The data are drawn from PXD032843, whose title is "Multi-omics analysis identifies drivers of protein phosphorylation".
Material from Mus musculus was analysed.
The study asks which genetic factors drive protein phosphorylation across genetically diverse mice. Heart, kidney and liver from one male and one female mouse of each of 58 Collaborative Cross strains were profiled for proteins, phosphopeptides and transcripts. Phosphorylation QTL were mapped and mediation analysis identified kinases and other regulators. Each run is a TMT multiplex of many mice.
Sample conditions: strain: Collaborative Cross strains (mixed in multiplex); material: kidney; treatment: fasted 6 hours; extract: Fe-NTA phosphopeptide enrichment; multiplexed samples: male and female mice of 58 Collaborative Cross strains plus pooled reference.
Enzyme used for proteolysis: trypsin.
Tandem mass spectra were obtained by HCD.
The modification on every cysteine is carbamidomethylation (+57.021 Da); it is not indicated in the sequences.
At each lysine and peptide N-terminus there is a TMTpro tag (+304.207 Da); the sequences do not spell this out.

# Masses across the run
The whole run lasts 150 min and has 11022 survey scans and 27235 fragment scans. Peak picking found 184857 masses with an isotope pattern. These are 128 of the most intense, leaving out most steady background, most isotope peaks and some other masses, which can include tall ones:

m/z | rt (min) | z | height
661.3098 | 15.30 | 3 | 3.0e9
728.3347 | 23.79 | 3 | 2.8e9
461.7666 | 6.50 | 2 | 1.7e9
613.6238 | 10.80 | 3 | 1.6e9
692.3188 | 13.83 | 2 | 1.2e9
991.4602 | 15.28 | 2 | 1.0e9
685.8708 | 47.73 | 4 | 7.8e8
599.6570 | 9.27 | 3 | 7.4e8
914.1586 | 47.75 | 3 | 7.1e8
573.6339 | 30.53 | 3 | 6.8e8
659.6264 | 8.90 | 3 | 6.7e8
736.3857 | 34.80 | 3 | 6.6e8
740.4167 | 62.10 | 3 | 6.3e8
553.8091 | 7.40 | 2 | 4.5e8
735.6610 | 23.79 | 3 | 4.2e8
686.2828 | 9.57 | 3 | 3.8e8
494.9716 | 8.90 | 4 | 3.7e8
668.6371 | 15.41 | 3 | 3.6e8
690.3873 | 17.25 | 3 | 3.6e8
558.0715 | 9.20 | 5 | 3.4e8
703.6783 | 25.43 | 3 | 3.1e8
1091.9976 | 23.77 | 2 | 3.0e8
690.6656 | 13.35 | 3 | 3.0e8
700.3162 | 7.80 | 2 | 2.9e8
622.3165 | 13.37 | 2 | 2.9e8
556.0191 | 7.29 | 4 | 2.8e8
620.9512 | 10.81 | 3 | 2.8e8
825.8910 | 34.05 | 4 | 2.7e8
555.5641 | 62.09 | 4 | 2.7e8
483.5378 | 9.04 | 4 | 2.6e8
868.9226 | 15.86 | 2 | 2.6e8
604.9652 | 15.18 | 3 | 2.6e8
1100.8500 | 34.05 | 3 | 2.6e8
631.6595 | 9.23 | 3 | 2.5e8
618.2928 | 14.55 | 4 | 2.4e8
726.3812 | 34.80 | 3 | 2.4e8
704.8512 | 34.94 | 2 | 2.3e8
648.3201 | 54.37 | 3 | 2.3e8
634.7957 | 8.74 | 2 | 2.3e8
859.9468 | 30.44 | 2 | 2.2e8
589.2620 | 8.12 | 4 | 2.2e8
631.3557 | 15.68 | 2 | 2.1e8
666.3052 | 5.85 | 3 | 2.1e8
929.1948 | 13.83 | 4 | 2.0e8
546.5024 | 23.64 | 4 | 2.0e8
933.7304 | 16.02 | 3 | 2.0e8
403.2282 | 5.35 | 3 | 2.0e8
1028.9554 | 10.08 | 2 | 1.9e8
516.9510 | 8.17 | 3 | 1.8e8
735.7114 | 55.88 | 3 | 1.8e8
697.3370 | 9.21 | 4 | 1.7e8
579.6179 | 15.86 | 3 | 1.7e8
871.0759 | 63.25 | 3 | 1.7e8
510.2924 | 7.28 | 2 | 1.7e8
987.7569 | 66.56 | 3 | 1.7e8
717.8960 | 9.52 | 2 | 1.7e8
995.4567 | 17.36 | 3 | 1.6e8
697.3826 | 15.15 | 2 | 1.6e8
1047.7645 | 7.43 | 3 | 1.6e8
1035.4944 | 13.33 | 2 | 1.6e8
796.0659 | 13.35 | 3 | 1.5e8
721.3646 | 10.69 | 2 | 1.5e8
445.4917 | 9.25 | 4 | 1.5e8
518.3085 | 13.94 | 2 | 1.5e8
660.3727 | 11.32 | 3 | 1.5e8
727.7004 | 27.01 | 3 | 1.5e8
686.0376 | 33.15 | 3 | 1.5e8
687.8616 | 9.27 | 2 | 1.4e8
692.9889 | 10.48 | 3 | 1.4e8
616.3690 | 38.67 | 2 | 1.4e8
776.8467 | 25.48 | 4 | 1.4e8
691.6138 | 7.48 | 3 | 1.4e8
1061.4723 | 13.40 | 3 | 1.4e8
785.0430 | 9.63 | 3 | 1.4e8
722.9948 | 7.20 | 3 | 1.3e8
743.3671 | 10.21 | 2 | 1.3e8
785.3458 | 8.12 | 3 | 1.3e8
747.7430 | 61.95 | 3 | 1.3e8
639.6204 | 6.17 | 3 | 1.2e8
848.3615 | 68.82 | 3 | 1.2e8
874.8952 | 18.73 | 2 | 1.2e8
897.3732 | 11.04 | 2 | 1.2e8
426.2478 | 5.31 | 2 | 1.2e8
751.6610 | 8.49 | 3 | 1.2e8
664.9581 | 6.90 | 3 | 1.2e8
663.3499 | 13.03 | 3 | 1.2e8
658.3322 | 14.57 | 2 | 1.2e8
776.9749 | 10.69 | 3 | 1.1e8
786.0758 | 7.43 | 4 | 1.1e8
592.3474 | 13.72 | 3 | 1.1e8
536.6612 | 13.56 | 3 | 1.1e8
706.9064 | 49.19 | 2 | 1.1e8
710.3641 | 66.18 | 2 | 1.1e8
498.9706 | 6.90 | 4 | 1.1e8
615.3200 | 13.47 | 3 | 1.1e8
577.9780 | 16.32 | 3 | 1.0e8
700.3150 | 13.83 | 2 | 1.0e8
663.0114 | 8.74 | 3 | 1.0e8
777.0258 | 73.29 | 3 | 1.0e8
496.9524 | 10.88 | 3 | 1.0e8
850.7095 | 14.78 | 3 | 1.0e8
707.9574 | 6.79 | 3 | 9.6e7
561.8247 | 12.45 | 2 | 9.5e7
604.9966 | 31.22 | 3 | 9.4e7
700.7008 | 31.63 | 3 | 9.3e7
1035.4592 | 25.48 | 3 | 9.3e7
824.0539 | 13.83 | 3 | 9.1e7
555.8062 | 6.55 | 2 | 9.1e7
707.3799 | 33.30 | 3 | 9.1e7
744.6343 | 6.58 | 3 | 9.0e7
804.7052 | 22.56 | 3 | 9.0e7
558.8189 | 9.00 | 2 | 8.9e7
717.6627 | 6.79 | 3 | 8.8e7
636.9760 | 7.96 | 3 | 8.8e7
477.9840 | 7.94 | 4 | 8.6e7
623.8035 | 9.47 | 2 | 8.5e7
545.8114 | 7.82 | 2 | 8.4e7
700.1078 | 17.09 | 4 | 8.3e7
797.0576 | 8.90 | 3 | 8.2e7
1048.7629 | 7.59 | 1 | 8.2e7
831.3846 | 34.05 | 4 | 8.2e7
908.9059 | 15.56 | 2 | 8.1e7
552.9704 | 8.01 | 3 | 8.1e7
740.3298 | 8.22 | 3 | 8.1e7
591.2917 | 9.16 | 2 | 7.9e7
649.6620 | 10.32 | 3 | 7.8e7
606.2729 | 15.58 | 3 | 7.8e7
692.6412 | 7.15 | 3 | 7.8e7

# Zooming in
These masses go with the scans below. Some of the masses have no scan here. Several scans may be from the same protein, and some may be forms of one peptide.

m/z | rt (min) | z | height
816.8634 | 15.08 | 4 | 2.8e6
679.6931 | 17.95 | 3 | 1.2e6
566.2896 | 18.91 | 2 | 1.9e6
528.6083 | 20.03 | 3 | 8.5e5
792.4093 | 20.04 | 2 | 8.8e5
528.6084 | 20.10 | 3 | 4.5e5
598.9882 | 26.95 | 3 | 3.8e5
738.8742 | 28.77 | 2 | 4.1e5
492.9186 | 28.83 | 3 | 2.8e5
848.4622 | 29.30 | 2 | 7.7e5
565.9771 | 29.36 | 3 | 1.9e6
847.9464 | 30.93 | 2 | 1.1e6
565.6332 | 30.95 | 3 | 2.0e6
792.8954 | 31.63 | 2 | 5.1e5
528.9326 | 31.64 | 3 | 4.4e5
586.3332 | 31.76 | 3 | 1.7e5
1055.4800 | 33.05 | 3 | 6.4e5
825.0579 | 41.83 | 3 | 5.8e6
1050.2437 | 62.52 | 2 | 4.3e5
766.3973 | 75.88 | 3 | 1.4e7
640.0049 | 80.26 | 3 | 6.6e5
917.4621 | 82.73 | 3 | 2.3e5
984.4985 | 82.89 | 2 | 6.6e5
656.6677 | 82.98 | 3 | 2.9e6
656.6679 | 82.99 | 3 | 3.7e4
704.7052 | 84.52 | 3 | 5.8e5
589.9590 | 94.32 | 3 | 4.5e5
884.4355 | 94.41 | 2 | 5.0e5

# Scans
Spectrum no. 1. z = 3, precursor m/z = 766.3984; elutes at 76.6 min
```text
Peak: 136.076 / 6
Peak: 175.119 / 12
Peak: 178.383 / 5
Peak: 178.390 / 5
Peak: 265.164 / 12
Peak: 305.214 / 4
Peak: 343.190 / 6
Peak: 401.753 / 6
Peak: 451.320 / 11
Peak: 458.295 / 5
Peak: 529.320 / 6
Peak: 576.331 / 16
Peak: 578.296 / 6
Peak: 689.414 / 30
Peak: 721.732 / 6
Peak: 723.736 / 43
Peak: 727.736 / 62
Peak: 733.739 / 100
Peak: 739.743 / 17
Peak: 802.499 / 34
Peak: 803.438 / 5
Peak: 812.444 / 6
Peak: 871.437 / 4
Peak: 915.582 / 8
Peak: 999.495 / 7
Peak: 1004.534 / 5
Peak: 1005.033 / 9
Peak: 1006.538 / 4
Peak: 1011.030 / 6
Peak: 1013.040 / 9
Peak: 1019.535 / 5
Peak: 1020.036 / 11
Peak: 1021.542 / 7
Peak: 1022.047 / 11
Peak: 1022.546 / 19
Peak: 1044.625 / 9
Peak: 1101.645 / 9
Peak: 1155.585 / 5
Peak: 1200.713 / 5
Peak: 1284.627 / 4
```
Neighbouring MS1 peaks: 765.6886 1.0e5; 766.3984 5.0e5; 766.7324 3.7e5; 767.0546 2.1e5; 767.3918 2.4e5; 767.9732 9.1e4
Best match: GVDLLLEGVQGESS[Phospho]PTRR (prob. 0.80) or GVDLLLEGVQGES[Phospho]SPTRR (prob. 0.20)
The peaks do not settle the modification site.
Peaks accounted for (first sequence): y1 175.119, y4 529.320, y4(2+) 265.164, b3 576.331, b4 689.414, b5 802.499, b6 915.582, b7 1044.625, b8 1101.645, b9 1200.713, y6-H3PO4(2+) 343.190, y8-H3PO4 871.437, y9-H3PO4 999.495, y11-H3PO4 1155.585, y11-H3PO4(2+) 578.296, y12-H3PO4 1284.627, y15-H3PO4(2+) 812.444, b17-H3PO4(2+) 1013.040, parent-H3PO4(3+) 733.739, tag ion 305.214

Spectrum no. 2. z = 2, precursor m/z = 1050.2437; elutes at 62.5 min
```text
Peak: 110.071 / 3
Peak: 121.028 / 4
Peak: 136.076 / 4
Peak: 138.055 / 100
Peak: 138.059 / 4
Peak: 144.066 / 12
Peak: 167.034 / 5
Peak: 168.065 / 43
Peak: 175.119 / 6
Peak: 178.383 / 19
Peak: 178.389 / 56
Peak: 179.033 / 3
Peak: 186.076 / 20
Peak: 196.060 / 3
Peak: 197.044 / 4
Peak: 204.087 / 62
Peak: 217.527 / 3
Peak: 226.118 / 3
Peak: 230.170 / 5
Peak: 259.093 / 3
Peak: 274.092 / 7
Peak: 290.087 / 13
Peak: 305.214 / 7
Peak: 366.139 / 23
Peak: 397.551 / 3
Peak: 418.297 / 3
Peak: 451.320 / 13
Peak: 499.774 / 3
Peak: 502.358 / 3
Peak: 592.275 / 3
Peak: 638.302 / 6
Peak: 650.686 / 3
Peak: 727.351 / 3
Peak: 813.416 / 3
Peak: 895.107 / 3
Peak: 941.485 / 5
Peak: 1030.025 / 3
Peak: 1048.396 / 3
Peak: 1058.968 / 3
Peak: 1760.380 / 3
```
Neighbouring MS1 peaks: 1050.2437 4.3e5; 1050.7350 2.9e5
Best match: no reliable match

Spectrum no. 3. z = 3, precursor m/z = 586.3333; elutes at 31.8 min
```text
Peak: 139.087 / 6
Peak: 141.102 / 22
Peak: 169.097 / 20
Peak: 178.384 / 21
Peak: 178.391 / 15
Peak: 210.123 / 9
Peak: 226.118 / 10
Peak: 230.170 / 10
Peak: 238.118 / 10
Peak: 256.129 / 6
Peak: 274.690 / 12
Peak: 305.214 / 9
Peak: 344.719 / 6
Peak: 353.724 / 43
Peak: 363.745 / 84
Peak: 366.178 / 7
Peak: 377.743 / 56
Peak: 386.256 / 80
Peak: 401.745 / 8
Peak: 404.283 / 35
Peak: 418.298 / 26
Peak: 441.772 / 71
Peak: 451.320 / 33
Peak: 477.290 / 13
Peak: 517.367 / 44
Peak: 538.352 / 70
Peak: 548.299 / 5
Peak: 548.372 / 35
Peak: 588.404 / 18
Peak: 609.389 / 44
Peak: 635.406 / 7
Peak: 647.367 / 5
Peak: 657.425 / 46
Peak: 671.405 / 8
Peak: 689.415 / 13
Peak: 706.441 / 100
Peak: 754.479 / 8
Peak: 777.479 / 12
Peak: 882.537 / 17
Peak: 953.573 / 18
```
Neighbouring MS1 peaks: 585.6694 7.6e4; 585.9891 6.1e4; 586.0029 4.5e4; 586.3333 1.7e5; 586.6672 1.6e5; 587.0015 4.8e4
Best match: VIAS[Phospho]PQAPASK (prob. 0.99)
Peaks accounted for: y1 451.320, y2 538.352, y3 609.389, y4 706.441, y4(2+) 353.724, y5 777.479, b1 404.283, b2 517.367, b3 588.404, y4-NH3 689.415, y4-H2O(2+) 344.719, b4-H3PO4 657.425, b5-H3PO4 754.479, b6-H3PO4 882.537, b7-H3PO4 953.573, internal AP-CO 141.102, internal AP 169.097, internal PQ 226.118, internal PAS-H2O 238.118, internal PAS 256.129, tag ion 305.214

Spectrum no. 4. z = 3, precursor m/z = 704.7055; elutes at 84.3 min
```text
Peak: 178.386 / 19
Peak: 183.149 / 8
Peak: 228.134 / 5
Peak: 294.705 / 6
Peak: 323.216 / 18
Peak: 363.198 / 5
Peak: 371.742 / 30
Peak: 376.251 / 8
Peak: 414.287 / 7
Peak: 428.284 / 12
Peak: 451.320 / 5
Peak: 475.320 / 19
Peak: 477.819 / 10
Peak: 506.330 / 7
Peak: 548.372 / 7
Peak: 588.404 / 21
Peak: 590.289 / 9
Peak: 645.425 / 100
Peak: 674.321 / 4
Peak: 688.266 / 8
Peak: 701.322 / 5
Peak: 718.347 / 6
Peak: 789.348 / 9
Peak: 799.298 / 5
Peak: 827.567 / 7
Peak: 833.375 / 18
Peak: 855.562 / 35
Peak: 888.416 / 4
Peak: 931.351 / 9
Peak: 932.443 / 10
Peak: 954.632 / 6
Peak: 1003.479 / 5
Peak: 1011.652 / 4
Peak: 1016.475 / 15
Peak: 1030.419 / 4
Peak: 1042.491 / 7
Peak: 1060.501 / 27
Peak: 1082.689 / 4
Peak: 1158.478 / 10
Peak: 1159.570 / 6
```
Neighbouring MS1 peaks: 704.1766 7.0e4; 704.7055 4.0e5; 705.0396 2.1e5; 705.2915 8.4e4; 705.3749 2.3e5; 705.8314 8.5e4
Best match: AVLGPLVGAVDQGTS[Phospho]STR (prob. 0.70) or AVLGPLVGAVDQGT[Phospho]SSTR (prob. 0.15) or AVLGPLVGAVDQGTSS[Phospho]TR (prob. 0.10)
The peaks do not settle the modification site.
Peaks accounted for (first sequence): y3 363.198, y6 688.266, y8 931.351, y9 1030.419, y11 1158.478, b1 376.251, b2 475.320, b3 588.404, b4 645.425, b6 855.562, b7 954.632, b8 1011.652, b9 1082.689, y6-H3PO4 590.289, y7-H3PO4 718.347, y7-NH3 799.298, y8-H3PO4 833.375, y9-H3PO4 932.443, y10-H3PO4 1003.479, y11-H3PO4 1060.501, y12-H3PO4 1159.570, a6 827.567, internal VGA 228.134

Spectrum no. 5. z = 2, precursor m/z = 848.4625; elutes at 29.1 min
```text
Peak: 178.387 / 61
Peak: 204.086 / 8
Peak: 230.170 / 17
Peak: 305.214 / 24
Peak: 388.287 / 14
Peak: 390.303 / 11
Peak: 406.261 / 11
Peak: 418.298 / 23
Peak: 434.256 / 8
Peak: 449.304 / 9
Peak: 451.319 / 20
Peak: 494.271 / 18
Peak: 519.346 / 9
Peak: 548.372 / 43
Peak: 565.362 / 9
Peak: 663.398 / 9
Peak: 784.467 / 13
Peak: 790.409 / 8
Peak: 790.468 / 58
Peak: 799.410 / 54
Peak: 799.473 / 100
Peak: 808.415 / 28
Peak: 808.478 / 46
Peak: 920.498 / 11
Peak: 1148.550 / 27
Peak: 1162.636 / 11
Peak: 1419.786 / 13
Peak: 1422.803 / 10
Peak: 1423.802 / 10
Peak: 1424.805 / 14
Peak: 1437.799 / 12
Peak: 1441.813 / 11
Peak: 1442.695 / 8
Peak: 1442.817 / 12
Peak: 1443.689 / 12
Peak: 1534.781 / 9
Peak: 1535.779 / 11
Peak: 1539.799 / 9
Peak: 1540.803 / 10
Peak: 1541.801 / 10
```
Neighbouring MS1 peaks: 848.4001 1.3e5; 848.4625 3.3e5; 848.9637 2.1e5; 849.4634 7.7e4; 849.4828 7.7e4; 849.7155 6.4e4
Best match: EGWVEQDPK (prob. 0.95)
Peaks accounted for: y1 451.319, y2 548.372, y3 663.398, y5 920.498, b1 434.256, b7 1148.550, a1 406.261, tag ion 305.214

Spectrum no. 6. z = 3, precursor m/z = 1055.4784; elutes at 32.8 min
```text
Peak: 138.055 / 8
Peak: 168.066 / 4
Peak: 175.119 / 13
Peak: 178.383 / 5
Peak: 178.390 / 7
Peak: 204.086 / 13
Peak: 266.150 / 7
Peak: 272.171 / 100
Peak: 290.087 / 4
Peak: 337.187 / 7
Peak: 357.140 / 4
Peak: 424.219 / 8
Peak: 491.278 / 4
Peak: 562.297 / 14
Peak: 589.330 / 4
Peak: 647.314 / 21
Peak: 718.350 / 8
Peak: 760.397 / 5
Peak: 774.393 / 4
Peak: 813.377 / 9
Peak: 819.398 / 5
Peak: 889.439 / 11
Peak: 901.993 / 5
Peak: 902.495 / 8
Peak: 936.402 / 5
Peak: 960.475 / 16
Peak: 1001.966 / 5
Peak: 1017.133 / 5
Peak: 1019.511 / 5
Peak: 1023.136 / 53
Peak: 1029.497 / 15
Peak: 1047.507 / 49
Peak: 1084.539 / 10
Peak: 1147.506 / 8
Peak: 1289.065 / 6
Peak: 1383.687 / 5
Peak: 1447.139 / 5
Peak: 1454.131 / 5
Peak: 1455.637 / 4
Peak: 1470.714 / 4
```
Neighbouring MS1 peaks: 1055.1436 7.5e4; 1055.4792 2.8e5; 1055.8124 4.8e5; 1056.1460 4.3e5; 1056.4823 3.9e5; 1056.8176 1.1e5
Best match: PCPTEASPPAASPSGDSS[Phospho]PPATAPYDPR (prob. 0.55) or PCPTEASPPAASPS[Phospho]GDSSPPATAPYDPR (prob. 0.15) or PCPTEASPPAASPSGDS[Phospho]SPPATAPYDPR (prob. 0.10) or PCPTEASPPAAS[Phospho]PSGDSSPPATAPYDPR (prob. 0.10)
The peaks do not settle the modification site.
Peaks accounted for (first sequence): y1 175.119, y2 272.171, y5 647.314, y6 718.350, y7 819.398, y10 1084.539, b2 562.297, b4 760.397, b5 889.439, b6 960.475, b7 1047.507, b11 1383.687, b12 1470.714, b7-H2O 1029.497, a7 1019.511, internal PPA 266.150, internal PPAA 337.187, internal PSGD 357.140, internal PPAAS 424.219

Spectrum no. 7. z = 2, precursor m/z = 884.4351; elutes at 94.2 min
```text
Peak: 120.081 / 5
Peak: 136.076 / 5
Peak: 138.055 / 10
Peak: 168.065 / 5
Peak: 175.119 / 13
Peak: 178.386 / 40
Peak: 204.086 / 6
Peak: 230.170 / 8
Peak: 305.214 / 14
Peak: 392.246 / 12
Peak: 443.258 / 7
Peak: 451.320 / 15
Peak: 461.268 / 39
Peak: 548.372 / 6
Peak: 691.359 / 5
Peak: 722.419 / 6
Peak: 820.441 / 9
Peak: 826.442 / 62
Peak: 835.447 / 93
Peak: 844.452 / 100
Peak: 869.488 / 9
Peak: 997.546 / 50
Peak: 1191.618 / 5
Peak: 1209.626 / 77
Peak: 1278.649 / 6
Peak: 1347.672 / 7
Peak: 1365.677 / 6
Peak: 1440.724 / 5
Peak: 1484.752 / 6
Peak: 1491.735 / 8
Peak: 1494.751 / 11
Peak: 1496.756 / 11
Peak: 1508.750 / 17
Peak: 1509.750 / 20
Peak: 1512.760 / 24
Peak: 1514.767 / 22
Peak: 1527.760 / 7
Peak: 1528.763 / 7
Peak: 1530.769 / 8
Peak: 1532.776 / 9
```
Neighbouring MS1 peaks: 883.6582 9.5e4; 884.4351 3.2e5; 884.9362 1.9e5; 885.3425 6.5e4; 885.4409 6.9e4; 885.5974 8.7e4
Best match: SS[Phospho]PDQFLFSSLR (prob. 0.99)
Peaks accounted for: y1 175.119, y6 722.419, y7 869.488, y8 997.546, y10 1209.626, b1 392.246, y10-H2O 1191.618, y11-H3PO4 1278.649, b2-H3PO4 461.268, parent-H3PO4(2+) 835.447, imm. F 120.081, tag ion 305.214

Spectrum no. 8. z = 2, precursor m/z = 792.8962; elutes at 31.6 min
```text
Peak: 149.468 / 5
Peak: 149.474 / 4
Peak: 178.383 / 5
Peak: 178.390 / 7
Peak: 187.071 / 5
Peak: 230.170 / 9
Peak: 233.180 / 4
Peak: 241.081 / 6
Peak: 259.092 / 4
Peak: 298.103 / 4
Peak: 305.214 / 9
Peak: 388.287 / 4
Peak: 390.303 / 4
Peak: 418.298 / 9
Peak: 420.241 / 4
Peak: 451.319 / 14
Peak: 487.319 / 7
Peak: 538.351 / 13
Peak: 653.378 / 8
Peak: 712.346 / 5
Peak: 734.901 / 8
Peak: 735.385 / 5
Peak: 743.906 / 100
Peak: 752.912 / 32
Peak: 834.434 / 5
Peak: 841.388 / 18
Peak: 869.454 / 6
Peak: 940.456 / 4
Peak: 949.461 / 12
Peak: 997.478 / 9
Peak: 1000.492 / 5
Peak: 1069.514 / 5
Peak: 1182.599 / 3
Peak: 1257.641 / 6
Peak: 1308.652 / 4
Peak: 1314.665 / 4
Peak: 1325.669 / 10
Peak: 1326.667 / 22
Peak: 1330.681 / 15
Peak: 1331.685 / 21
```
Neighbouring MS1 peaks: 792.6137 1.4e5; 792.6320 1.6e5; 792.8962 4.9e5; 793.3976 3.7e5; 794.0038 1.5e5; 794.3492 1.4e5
Best match: LS[Phospho]MTDDSK (prob. 0.99)
Peaks accounted for: y1 451.319, y2 538.351, y3 653.378, y5 869.454, y6 1000.492, b1 418.298, y7-H3PO4 1069.514, b2-H3PO4 487.319, b5-H3PO4 834.434, b6-H3PO4 949.461, a1 390.303, parent-H3PO4(2+) 743.906, tag ion 305.214

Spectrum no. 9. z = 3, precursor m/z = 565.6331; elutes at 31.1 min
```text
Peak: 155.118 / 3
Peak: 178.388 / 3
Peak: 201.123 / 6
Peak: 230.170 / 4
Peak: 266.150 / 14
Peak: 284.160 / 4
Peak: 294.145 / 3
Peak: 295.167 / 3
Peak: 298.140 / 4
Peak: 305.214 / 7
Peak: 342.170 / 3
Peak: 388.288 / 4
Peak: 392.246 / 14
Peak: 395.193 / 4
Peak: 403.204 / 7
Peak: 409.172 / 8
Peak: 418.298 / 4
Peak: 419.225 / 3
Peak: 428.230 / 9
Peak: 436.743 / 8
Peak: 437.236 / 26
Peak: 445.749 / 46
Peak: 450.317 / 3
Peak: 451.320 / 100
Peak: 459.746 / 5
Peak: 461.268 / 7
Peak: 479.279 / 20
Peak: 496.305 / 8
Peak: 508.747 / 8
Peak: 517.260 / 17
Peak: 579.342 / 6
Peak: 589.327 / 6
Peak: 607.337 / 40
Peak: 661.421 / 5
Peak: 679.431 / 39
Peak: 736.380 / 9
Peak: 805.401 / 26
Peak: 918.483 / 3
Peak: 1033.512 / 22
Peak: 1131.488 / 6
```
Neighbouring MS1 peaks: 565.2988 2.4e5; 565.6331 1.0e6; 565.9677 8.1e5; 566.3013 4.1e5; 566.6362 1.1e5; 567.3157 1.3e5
Best match: SSQES[Phospho]LDIK (prob. 0.99)
Peaks accounted for: y1 451.320, y3 679.431, b1 392.246, b2 479.279, b3 607.337, b4 736.380, b7 1131.488, y3-H2O 661.421, b2-H2O 461.268, b3-H2O 589.327, b5-H3PO4 805.401, b6-H3PO4 918.483, b7-H3PO4 1033.512, a3 579.342, tag ion 305.214

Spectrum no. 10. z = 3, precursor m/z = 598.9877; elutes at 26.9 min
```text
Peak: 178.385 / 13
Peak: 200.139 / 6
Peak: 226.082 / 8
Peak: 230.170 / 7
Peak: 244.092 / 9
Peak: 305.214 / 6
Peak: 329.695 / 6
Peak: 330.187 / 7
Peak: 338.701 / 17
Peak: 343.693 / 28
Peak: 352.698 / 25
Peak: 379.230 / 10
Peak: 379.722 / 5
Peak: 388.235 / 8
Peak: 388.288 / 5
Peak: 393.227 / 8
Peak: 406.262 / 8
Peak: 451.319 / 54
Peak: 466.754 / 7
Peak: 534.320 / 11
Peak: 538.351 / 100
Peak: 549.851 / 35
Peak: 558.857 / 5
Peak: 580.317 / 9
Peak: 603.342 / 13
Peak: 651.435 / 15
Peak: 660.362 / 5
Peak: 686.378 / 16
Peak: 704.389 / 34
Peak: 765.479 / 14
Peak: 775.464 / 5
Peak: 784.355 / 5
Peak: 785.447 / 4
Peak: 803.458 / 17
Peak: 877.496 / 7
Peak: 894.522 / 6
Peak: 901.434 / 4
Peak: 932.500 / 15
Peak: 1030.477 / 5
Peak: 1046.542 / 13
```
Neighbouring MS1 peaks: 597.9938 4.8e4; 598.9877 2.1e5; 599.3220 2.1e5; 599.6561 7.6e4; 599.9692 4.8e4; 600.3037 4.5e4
Best match: TQS[Phospho]TVENLSK (prob. 0.90) or TQST[Phospho]VENLSK (prob. 0.05)
The peaks do not settle the modification site.
Peaks accounted for (first sequence): y1 451.319, y2 538.351, y3 651.435, y4 765.479, y5 894.522, b1 406.262, b2 534.320, b5 901.434, b6 1030.477, y5-NH3 877.496, b3-H3PO4 603.342, b4-H3PO4 704.389, b4-H2O 784.355, b5-H3PO4 803.458, b6-H3PO4 932.500, b7-H3PO4 1046.542, internal EN-H2O 226.082, internal EN 244.092, tag ion 305.214

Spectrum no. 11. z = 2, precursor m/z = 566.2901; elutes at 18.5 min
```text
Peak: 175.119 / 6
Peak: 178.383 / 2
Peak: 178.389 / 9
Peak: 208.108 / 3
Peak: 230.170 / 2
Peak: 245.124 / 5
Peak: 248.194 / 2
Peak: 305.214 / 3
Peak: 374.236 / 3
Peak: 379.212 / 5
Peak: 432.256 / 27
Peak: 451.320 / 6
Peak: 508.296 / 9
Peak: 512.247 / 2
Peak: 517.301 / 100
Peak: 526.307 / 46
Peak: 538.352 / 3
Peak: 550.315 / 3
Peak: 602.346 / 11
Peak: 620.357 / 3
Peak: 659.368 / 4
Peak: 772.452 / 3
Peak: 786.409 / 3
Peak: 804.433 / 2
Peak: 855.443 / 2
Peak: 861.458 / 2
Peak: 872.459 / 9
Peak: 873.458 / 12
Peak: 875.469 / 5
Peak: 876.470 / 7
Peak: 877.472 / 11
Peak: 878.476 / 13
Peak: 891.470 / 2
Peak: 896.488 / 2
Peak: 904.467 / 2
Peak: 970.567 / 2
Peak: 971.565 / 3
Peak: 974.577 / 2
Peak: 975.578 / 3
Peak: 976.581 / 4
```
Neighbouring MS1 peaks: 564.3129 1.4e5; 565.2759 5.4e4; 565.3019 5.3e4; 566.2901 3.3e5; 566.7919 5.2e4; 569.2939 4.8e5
Best match: S[Phospho]LDGLSR (prob. 0.99)
Peaks accounted for: y1 175.119, y4 432.256, y2-NH3 245.124, b3-H3PO4 602.346, b4-H3PO4 659.368, b5-H3PO4 772.452, parent-H3PO4(2+) 517.301, tag ion 305.214

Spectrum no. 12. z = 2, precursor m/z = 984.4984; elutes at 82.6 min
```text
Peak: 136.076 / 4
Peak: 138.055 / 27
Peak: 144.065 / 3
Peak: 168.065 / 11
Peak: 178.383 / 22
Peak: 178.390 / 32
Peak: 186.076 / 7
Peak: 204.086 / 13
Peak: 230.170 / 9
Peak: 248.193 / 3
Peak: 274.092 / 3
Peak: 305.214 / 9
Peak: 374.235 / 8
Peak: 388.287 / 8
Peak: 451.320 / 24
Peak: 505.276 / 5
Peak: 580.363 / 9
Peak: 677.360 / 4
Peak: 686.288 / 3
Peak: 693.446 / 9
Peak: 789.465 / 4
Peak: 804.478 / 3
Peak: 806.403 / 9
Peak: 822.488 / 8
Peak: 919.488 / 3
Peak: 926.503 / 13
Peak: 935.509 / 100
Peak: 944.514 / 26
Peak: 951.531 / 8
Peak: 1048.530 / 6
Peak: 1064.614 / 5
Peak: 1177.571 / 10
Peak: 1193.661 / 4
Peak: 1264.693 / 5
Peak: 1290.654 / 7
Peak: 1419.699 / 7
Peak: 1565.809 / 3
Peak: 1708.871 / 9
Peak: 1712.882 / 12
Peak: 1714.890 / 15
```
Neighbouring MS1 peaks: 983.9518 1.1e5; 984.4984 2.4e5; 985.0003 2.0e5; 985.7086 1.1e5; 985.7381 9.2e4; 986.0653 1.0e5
Best match: S[Phospho]MTAELEELEK (prob. 0.98)
Peaks accounted for: y1 451.320, y2 580.363, y3 693.446, y4 822.488, y5 951.531, y6 1064.614, y7 1193.661, y8 1264.693, y4-H2O 804.478, b2-H3PO4 505.276, b3-H2O 686.288, b4-H3PO4 677.360, b5-H3PO4 806.403, b6-H3PO4 919.488, b7-H3PO4 1048.530, b8-H3PO4 1177.571, b9-H3PO4 1290.654, b10-H3PO4 1419.699, parent-H3PO4(2+) 935.509, tag ion 305.214

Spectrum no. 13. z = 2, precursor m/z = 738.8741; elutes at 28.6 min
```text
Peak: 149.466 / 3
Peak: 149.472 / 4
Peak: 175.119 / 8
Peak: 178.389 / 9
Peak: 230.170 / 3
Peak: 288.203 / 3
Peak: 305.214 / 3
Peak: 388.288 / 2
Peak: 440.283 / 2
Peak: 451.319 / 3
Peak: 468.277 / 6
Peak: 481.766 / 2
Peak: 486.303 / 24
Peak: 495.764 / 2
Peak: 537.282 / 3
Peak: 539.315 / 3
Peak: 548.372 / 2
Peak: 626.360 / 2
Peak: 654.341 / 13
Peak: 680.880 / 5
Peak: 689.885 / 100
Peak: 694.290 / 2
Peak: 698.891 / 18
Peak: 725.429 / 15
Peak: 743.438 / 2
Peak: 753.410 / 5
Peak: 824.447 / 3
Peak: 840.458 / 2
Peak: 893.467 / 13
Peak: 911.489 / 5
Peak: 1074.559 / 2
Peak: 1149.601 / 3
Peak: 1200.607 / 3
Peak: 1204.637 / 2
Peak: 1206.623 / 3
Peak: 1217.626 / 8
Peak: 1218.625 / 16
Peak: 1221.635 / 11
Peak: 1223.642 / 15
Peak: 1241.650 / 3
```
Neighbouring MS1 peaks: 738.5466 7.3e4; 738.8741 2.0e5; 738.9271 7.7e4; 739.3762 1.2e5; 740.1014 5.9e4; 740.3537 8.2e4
Best match: YADVAS[Phospho]PTLR (prob. 0.99)
Peaks accounted for: y1 175.119, y2 288.203, y4 486.303, b1 468.277, b2 539.315, b3 654.341, b4 753.410, b5 824.447, y7-H3PO4 725.429, y8-H3PO4 840.458, y9-H3PO4 911.489, b6-H3PO4 893.467, a1 440.283, parent-H3PO4(2+) 689.885, tag ion 305.214

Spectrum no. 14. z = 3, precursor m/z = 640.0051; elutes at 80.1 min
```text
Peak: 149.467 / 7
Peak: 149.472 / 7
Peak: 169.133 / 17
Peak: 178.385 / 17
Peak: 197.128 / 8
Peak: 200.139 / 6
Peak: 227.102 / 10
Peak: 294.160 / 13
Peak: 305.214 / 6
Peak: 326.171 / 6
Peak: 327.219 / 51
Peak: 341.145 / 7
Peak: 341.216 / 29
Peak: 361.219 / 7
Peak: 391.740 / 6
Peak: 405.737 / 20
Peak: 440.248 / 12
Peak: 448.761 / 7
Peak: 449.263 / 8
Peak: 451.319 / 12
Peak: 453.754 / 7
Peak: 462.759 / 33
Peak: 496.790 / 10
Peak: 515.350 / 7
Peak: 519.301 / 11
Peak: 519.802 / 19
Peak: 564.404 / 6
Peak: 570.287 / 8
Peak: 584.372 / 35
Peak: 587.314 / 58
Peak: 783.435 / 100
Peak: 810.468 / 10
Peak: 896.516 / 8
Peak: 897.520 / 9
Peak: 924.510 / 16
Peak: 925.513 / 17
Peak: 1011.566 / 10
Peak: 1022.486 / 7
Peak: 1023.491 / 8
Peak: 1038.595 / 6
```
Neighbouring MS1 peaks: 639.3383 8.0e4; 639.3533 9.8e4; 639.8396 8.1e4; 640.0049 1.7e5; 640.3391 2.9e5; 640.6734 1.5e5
Best match: PLS[Phospho]PENLPVPEVSR (prob. 0.99)
Peaks accounted for: y3 361.219, y5 587.314, y5(2+) 294.160, y7 783.435, y8 896.516, y8(2+) 448.761, b2 515.350, b6 1022.486, y8-NH3(2+) 440.248, b3-H3PO4 584.372, b5-H3PO4 810.468, b6-H3PO4 924.510, internal PV-CO 169.133, internal PV 197.128, internal PE 227.102, internal VPE 326.171, internal PEN 341.145, tag ion 305.214, y8 M+1 897.520, b6-H3PO4 M+1 925.513, b6 M+1 1023.491

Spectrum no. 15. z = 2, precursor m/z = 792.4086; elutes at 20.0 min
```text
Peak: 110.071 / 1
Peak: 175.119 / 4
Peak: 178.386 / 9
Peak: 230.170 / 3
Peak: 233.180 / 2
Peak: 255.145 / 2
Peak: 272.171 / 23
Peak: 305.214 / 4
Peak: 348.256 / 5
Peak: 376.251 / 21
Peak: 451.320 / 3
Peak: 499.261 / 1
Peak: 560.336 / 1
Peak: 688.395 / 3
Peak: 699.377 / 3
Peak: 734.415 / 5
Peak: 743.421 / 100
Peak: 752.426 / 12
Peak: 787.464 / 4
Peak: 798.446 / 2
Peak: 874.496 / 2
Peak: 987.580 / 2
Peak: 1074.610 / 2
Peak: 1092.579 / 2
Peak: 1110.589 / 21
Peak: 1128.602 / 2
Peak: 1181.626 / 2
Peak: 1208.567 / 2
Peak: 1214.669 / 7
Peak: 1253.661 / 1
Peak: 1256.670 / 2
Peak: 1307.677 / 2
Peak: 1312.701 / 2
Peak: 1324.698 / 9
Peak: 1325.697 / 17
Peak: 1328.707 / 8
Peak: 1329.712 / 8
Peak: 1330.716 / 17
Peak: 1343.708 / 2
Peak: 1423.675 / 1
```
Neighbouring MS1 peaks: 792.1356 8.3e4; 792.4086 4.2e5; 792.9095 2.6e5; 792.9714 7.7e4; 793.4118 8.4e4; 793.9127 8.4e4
Best match: APSQVSISAS[Phospho]PR (prob. 0.98)
Peaks accounted for: y1 175.119, y2 272.171, y11 1208.567, b1 376.251, b3 560.336, b4 688.395, b5 787.464, b6 874.496, b7 987.580, b8 1074.610, y2-NH3 255.145, y5-H3PO4 499.261, y7-H3PO4 699.377, y8-H3PO4 798.446, y11-H3PO4 1110.589, b10-H3PO4 1214.669, a1 348.256, parent-H3PO4(2+) 743.421, tag ion 305.214

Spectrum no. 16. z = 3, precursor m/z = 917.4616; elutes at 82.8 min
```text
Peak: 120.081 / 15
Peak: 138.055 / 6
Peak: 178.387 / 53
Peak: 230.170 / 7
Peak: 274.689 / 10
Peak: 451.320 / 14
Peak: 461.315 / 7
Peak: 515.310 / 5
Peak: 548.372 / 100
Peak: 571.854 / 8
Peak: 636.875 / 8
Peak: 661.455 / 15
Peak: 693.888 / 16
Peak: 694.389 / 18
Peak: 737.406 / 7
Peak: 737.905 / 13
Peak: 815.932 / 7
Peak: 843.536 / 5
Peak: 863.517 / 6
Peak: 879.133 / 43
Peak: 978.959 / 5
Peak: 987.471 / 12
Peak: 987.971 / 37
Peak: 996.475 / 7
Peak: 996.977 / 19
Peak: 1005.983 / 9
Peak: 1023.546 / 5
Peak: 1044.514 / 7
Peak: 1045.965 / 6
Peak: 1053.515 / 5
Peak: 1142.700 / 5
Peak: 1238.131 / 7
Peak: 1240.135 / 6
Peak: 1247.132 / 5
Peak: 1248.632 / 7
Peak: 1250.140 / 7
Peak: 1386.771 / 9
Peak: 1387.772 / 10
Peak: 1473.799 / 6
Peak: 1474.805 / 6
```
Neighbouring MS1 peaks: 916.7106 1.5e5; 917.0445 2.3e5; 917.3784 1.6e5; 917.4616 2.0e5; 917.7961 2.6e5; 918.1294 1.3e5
Best match: RPTLAWLEDSSS[Phospho]CSDIPK (prob. 0.60) or RPTLAWLEDSS[Phospho]SCSDIPK (prob. 0.35)
The peaks do not settle the modification site.
Peaks accounted for (first sequence): y1 451.320, y2 548.372, y2(2+) 274.689, y3 661.455, y5 863.517, y6 1023.546, b1 461.315, b5 843.536, b6(2+) 515.310, b7 1142.700, b7(2+) 571.854, b9 1386.771, b9(2+) 693.888, b10 1473.799, b10(2+) 737.406, b15-H3PO4(2+) 996.475, b9(2+) M+1 694.389, b9 M+1 1387.772, b10 M+1 1474.805

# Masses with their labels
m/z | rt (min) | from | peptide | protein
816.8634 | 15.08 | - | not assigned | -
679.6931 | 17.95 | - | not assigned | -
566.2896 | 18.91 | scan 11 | S[Phospho]LDGLSR | Birc6
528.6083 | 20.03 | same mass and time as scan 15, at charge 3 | APSQVSISAS[Phospho]PR | Nav2
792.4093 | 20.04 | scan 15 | APSQVSISAS[Phospho]PR | Nav2
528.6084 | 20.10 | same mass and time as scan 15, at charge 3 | APSQVSISAS[Phospho]PR | Nav2
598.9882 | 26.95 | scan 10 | TQS[Phospho]TVENLSK (site uncertain) | Gk
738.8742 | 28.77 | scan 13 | YADVAS[Phospho]PTLR | Nav2
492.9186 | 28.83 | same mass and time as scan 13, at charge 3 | YADVAS[Phospho]PTLR | Nav2
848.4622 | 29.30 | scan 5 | EGWVEQDPK | Gk (or a close relative)
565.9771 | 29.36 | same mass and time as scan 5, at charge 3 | EGWVEQDPK | Gk (or a close relative)
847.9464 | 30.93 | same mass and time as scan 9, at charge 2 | SSQES[Phospho]LDIK | Rps6kc1
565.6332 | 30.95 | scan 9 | SSQES[Phospho]LDIK | Rps6kc1
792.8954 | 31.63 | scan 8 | LS[Phospho]MTDDSK | Birc6
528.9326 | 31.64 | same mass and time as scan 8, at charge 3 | LS[Phospho]MTDDSK | Birc6
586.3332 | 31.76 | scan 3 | VIAS[Phospho]PQAPASK | Ccdc86
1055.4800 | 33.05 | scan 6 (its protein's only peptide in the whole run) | PCPTEASPPAASPSGDSS[Phospho]PPATAPYDPR (site uncertain) | Zc3h4 (rests on one peptide)
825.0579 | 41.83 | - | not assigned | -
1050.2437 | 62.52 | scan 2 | not assigned | -
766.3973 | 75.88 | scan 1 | GVDLLLEGVQGESS[Phospho]PTRR (site uncertain) | Rps6kc1
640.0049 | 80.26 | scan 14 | PLS[Phospho]PENLPVPEVSR | Ccdc86
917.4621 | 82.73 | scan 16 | RPTLAWLEDSSS[Phospho]CSDIPK (site uncertain) | Birc6
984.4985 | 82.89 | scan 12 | S[Phospho]MTAELEELEK | a variant or close relative of Shank3
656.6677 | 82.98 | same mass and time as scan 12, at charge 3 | S[Phospho]MTAELEELEK | a variant or close relative of Shank3
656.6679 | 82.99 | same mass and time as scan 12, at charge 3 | S[Phospho]MTAELEELEK | a variant or close relative of Shank3
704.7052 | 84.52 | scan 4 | AVLGPLVGAVDQGTS[Phospho]STR (site uncertain) | Gk
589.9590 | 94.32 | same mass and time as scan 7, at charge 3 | SS[Phospho]PDQFLFSSLR | Rps6kc1
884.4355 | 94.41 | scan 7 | SS[Phospho]PDQFLFSSLR | Rps6kc1

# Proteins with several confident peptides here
- Scans 1, 7 and 9: 3 peptides of Ribosomal protein S6 kinase delta-1 (Rps6kc1, Q8BLK9). These scans cover residues 268-285, 422-430 and 778-789 of its 1056 residues.
- Scans 3 and 14: 2 peptides of Coiled-coil domain-containing protein 86 (Ccdc86, Q9JJ89). These scans cover residues 16-29 and 280-290 of its 426 residues.
- Scans 4, 5 and 10: 3 peptides of Glycerol kinase (Gk, Q64516). These scans cover residues 7-24, 50-58 and 119-128 of its 559 residues. 1 of the peptides could also come from a close relative.
- Scans 8, 11 and 16: 3 peptides of Dual E2 ubiquitin-conjugating enzyme/E3 ubiquitin-protein ligase BIRC6 (Birc6, O88738). These scans cover residues 454-471, 593-599 and 3600-3607 of its 4882 residues.
- Scans 13 and 15: 2 peptides of Neuron navigator 2 (Nav2, V9GXT3). These scans cover residues 1235-1244 and 1851-1862 of its 2371 residues.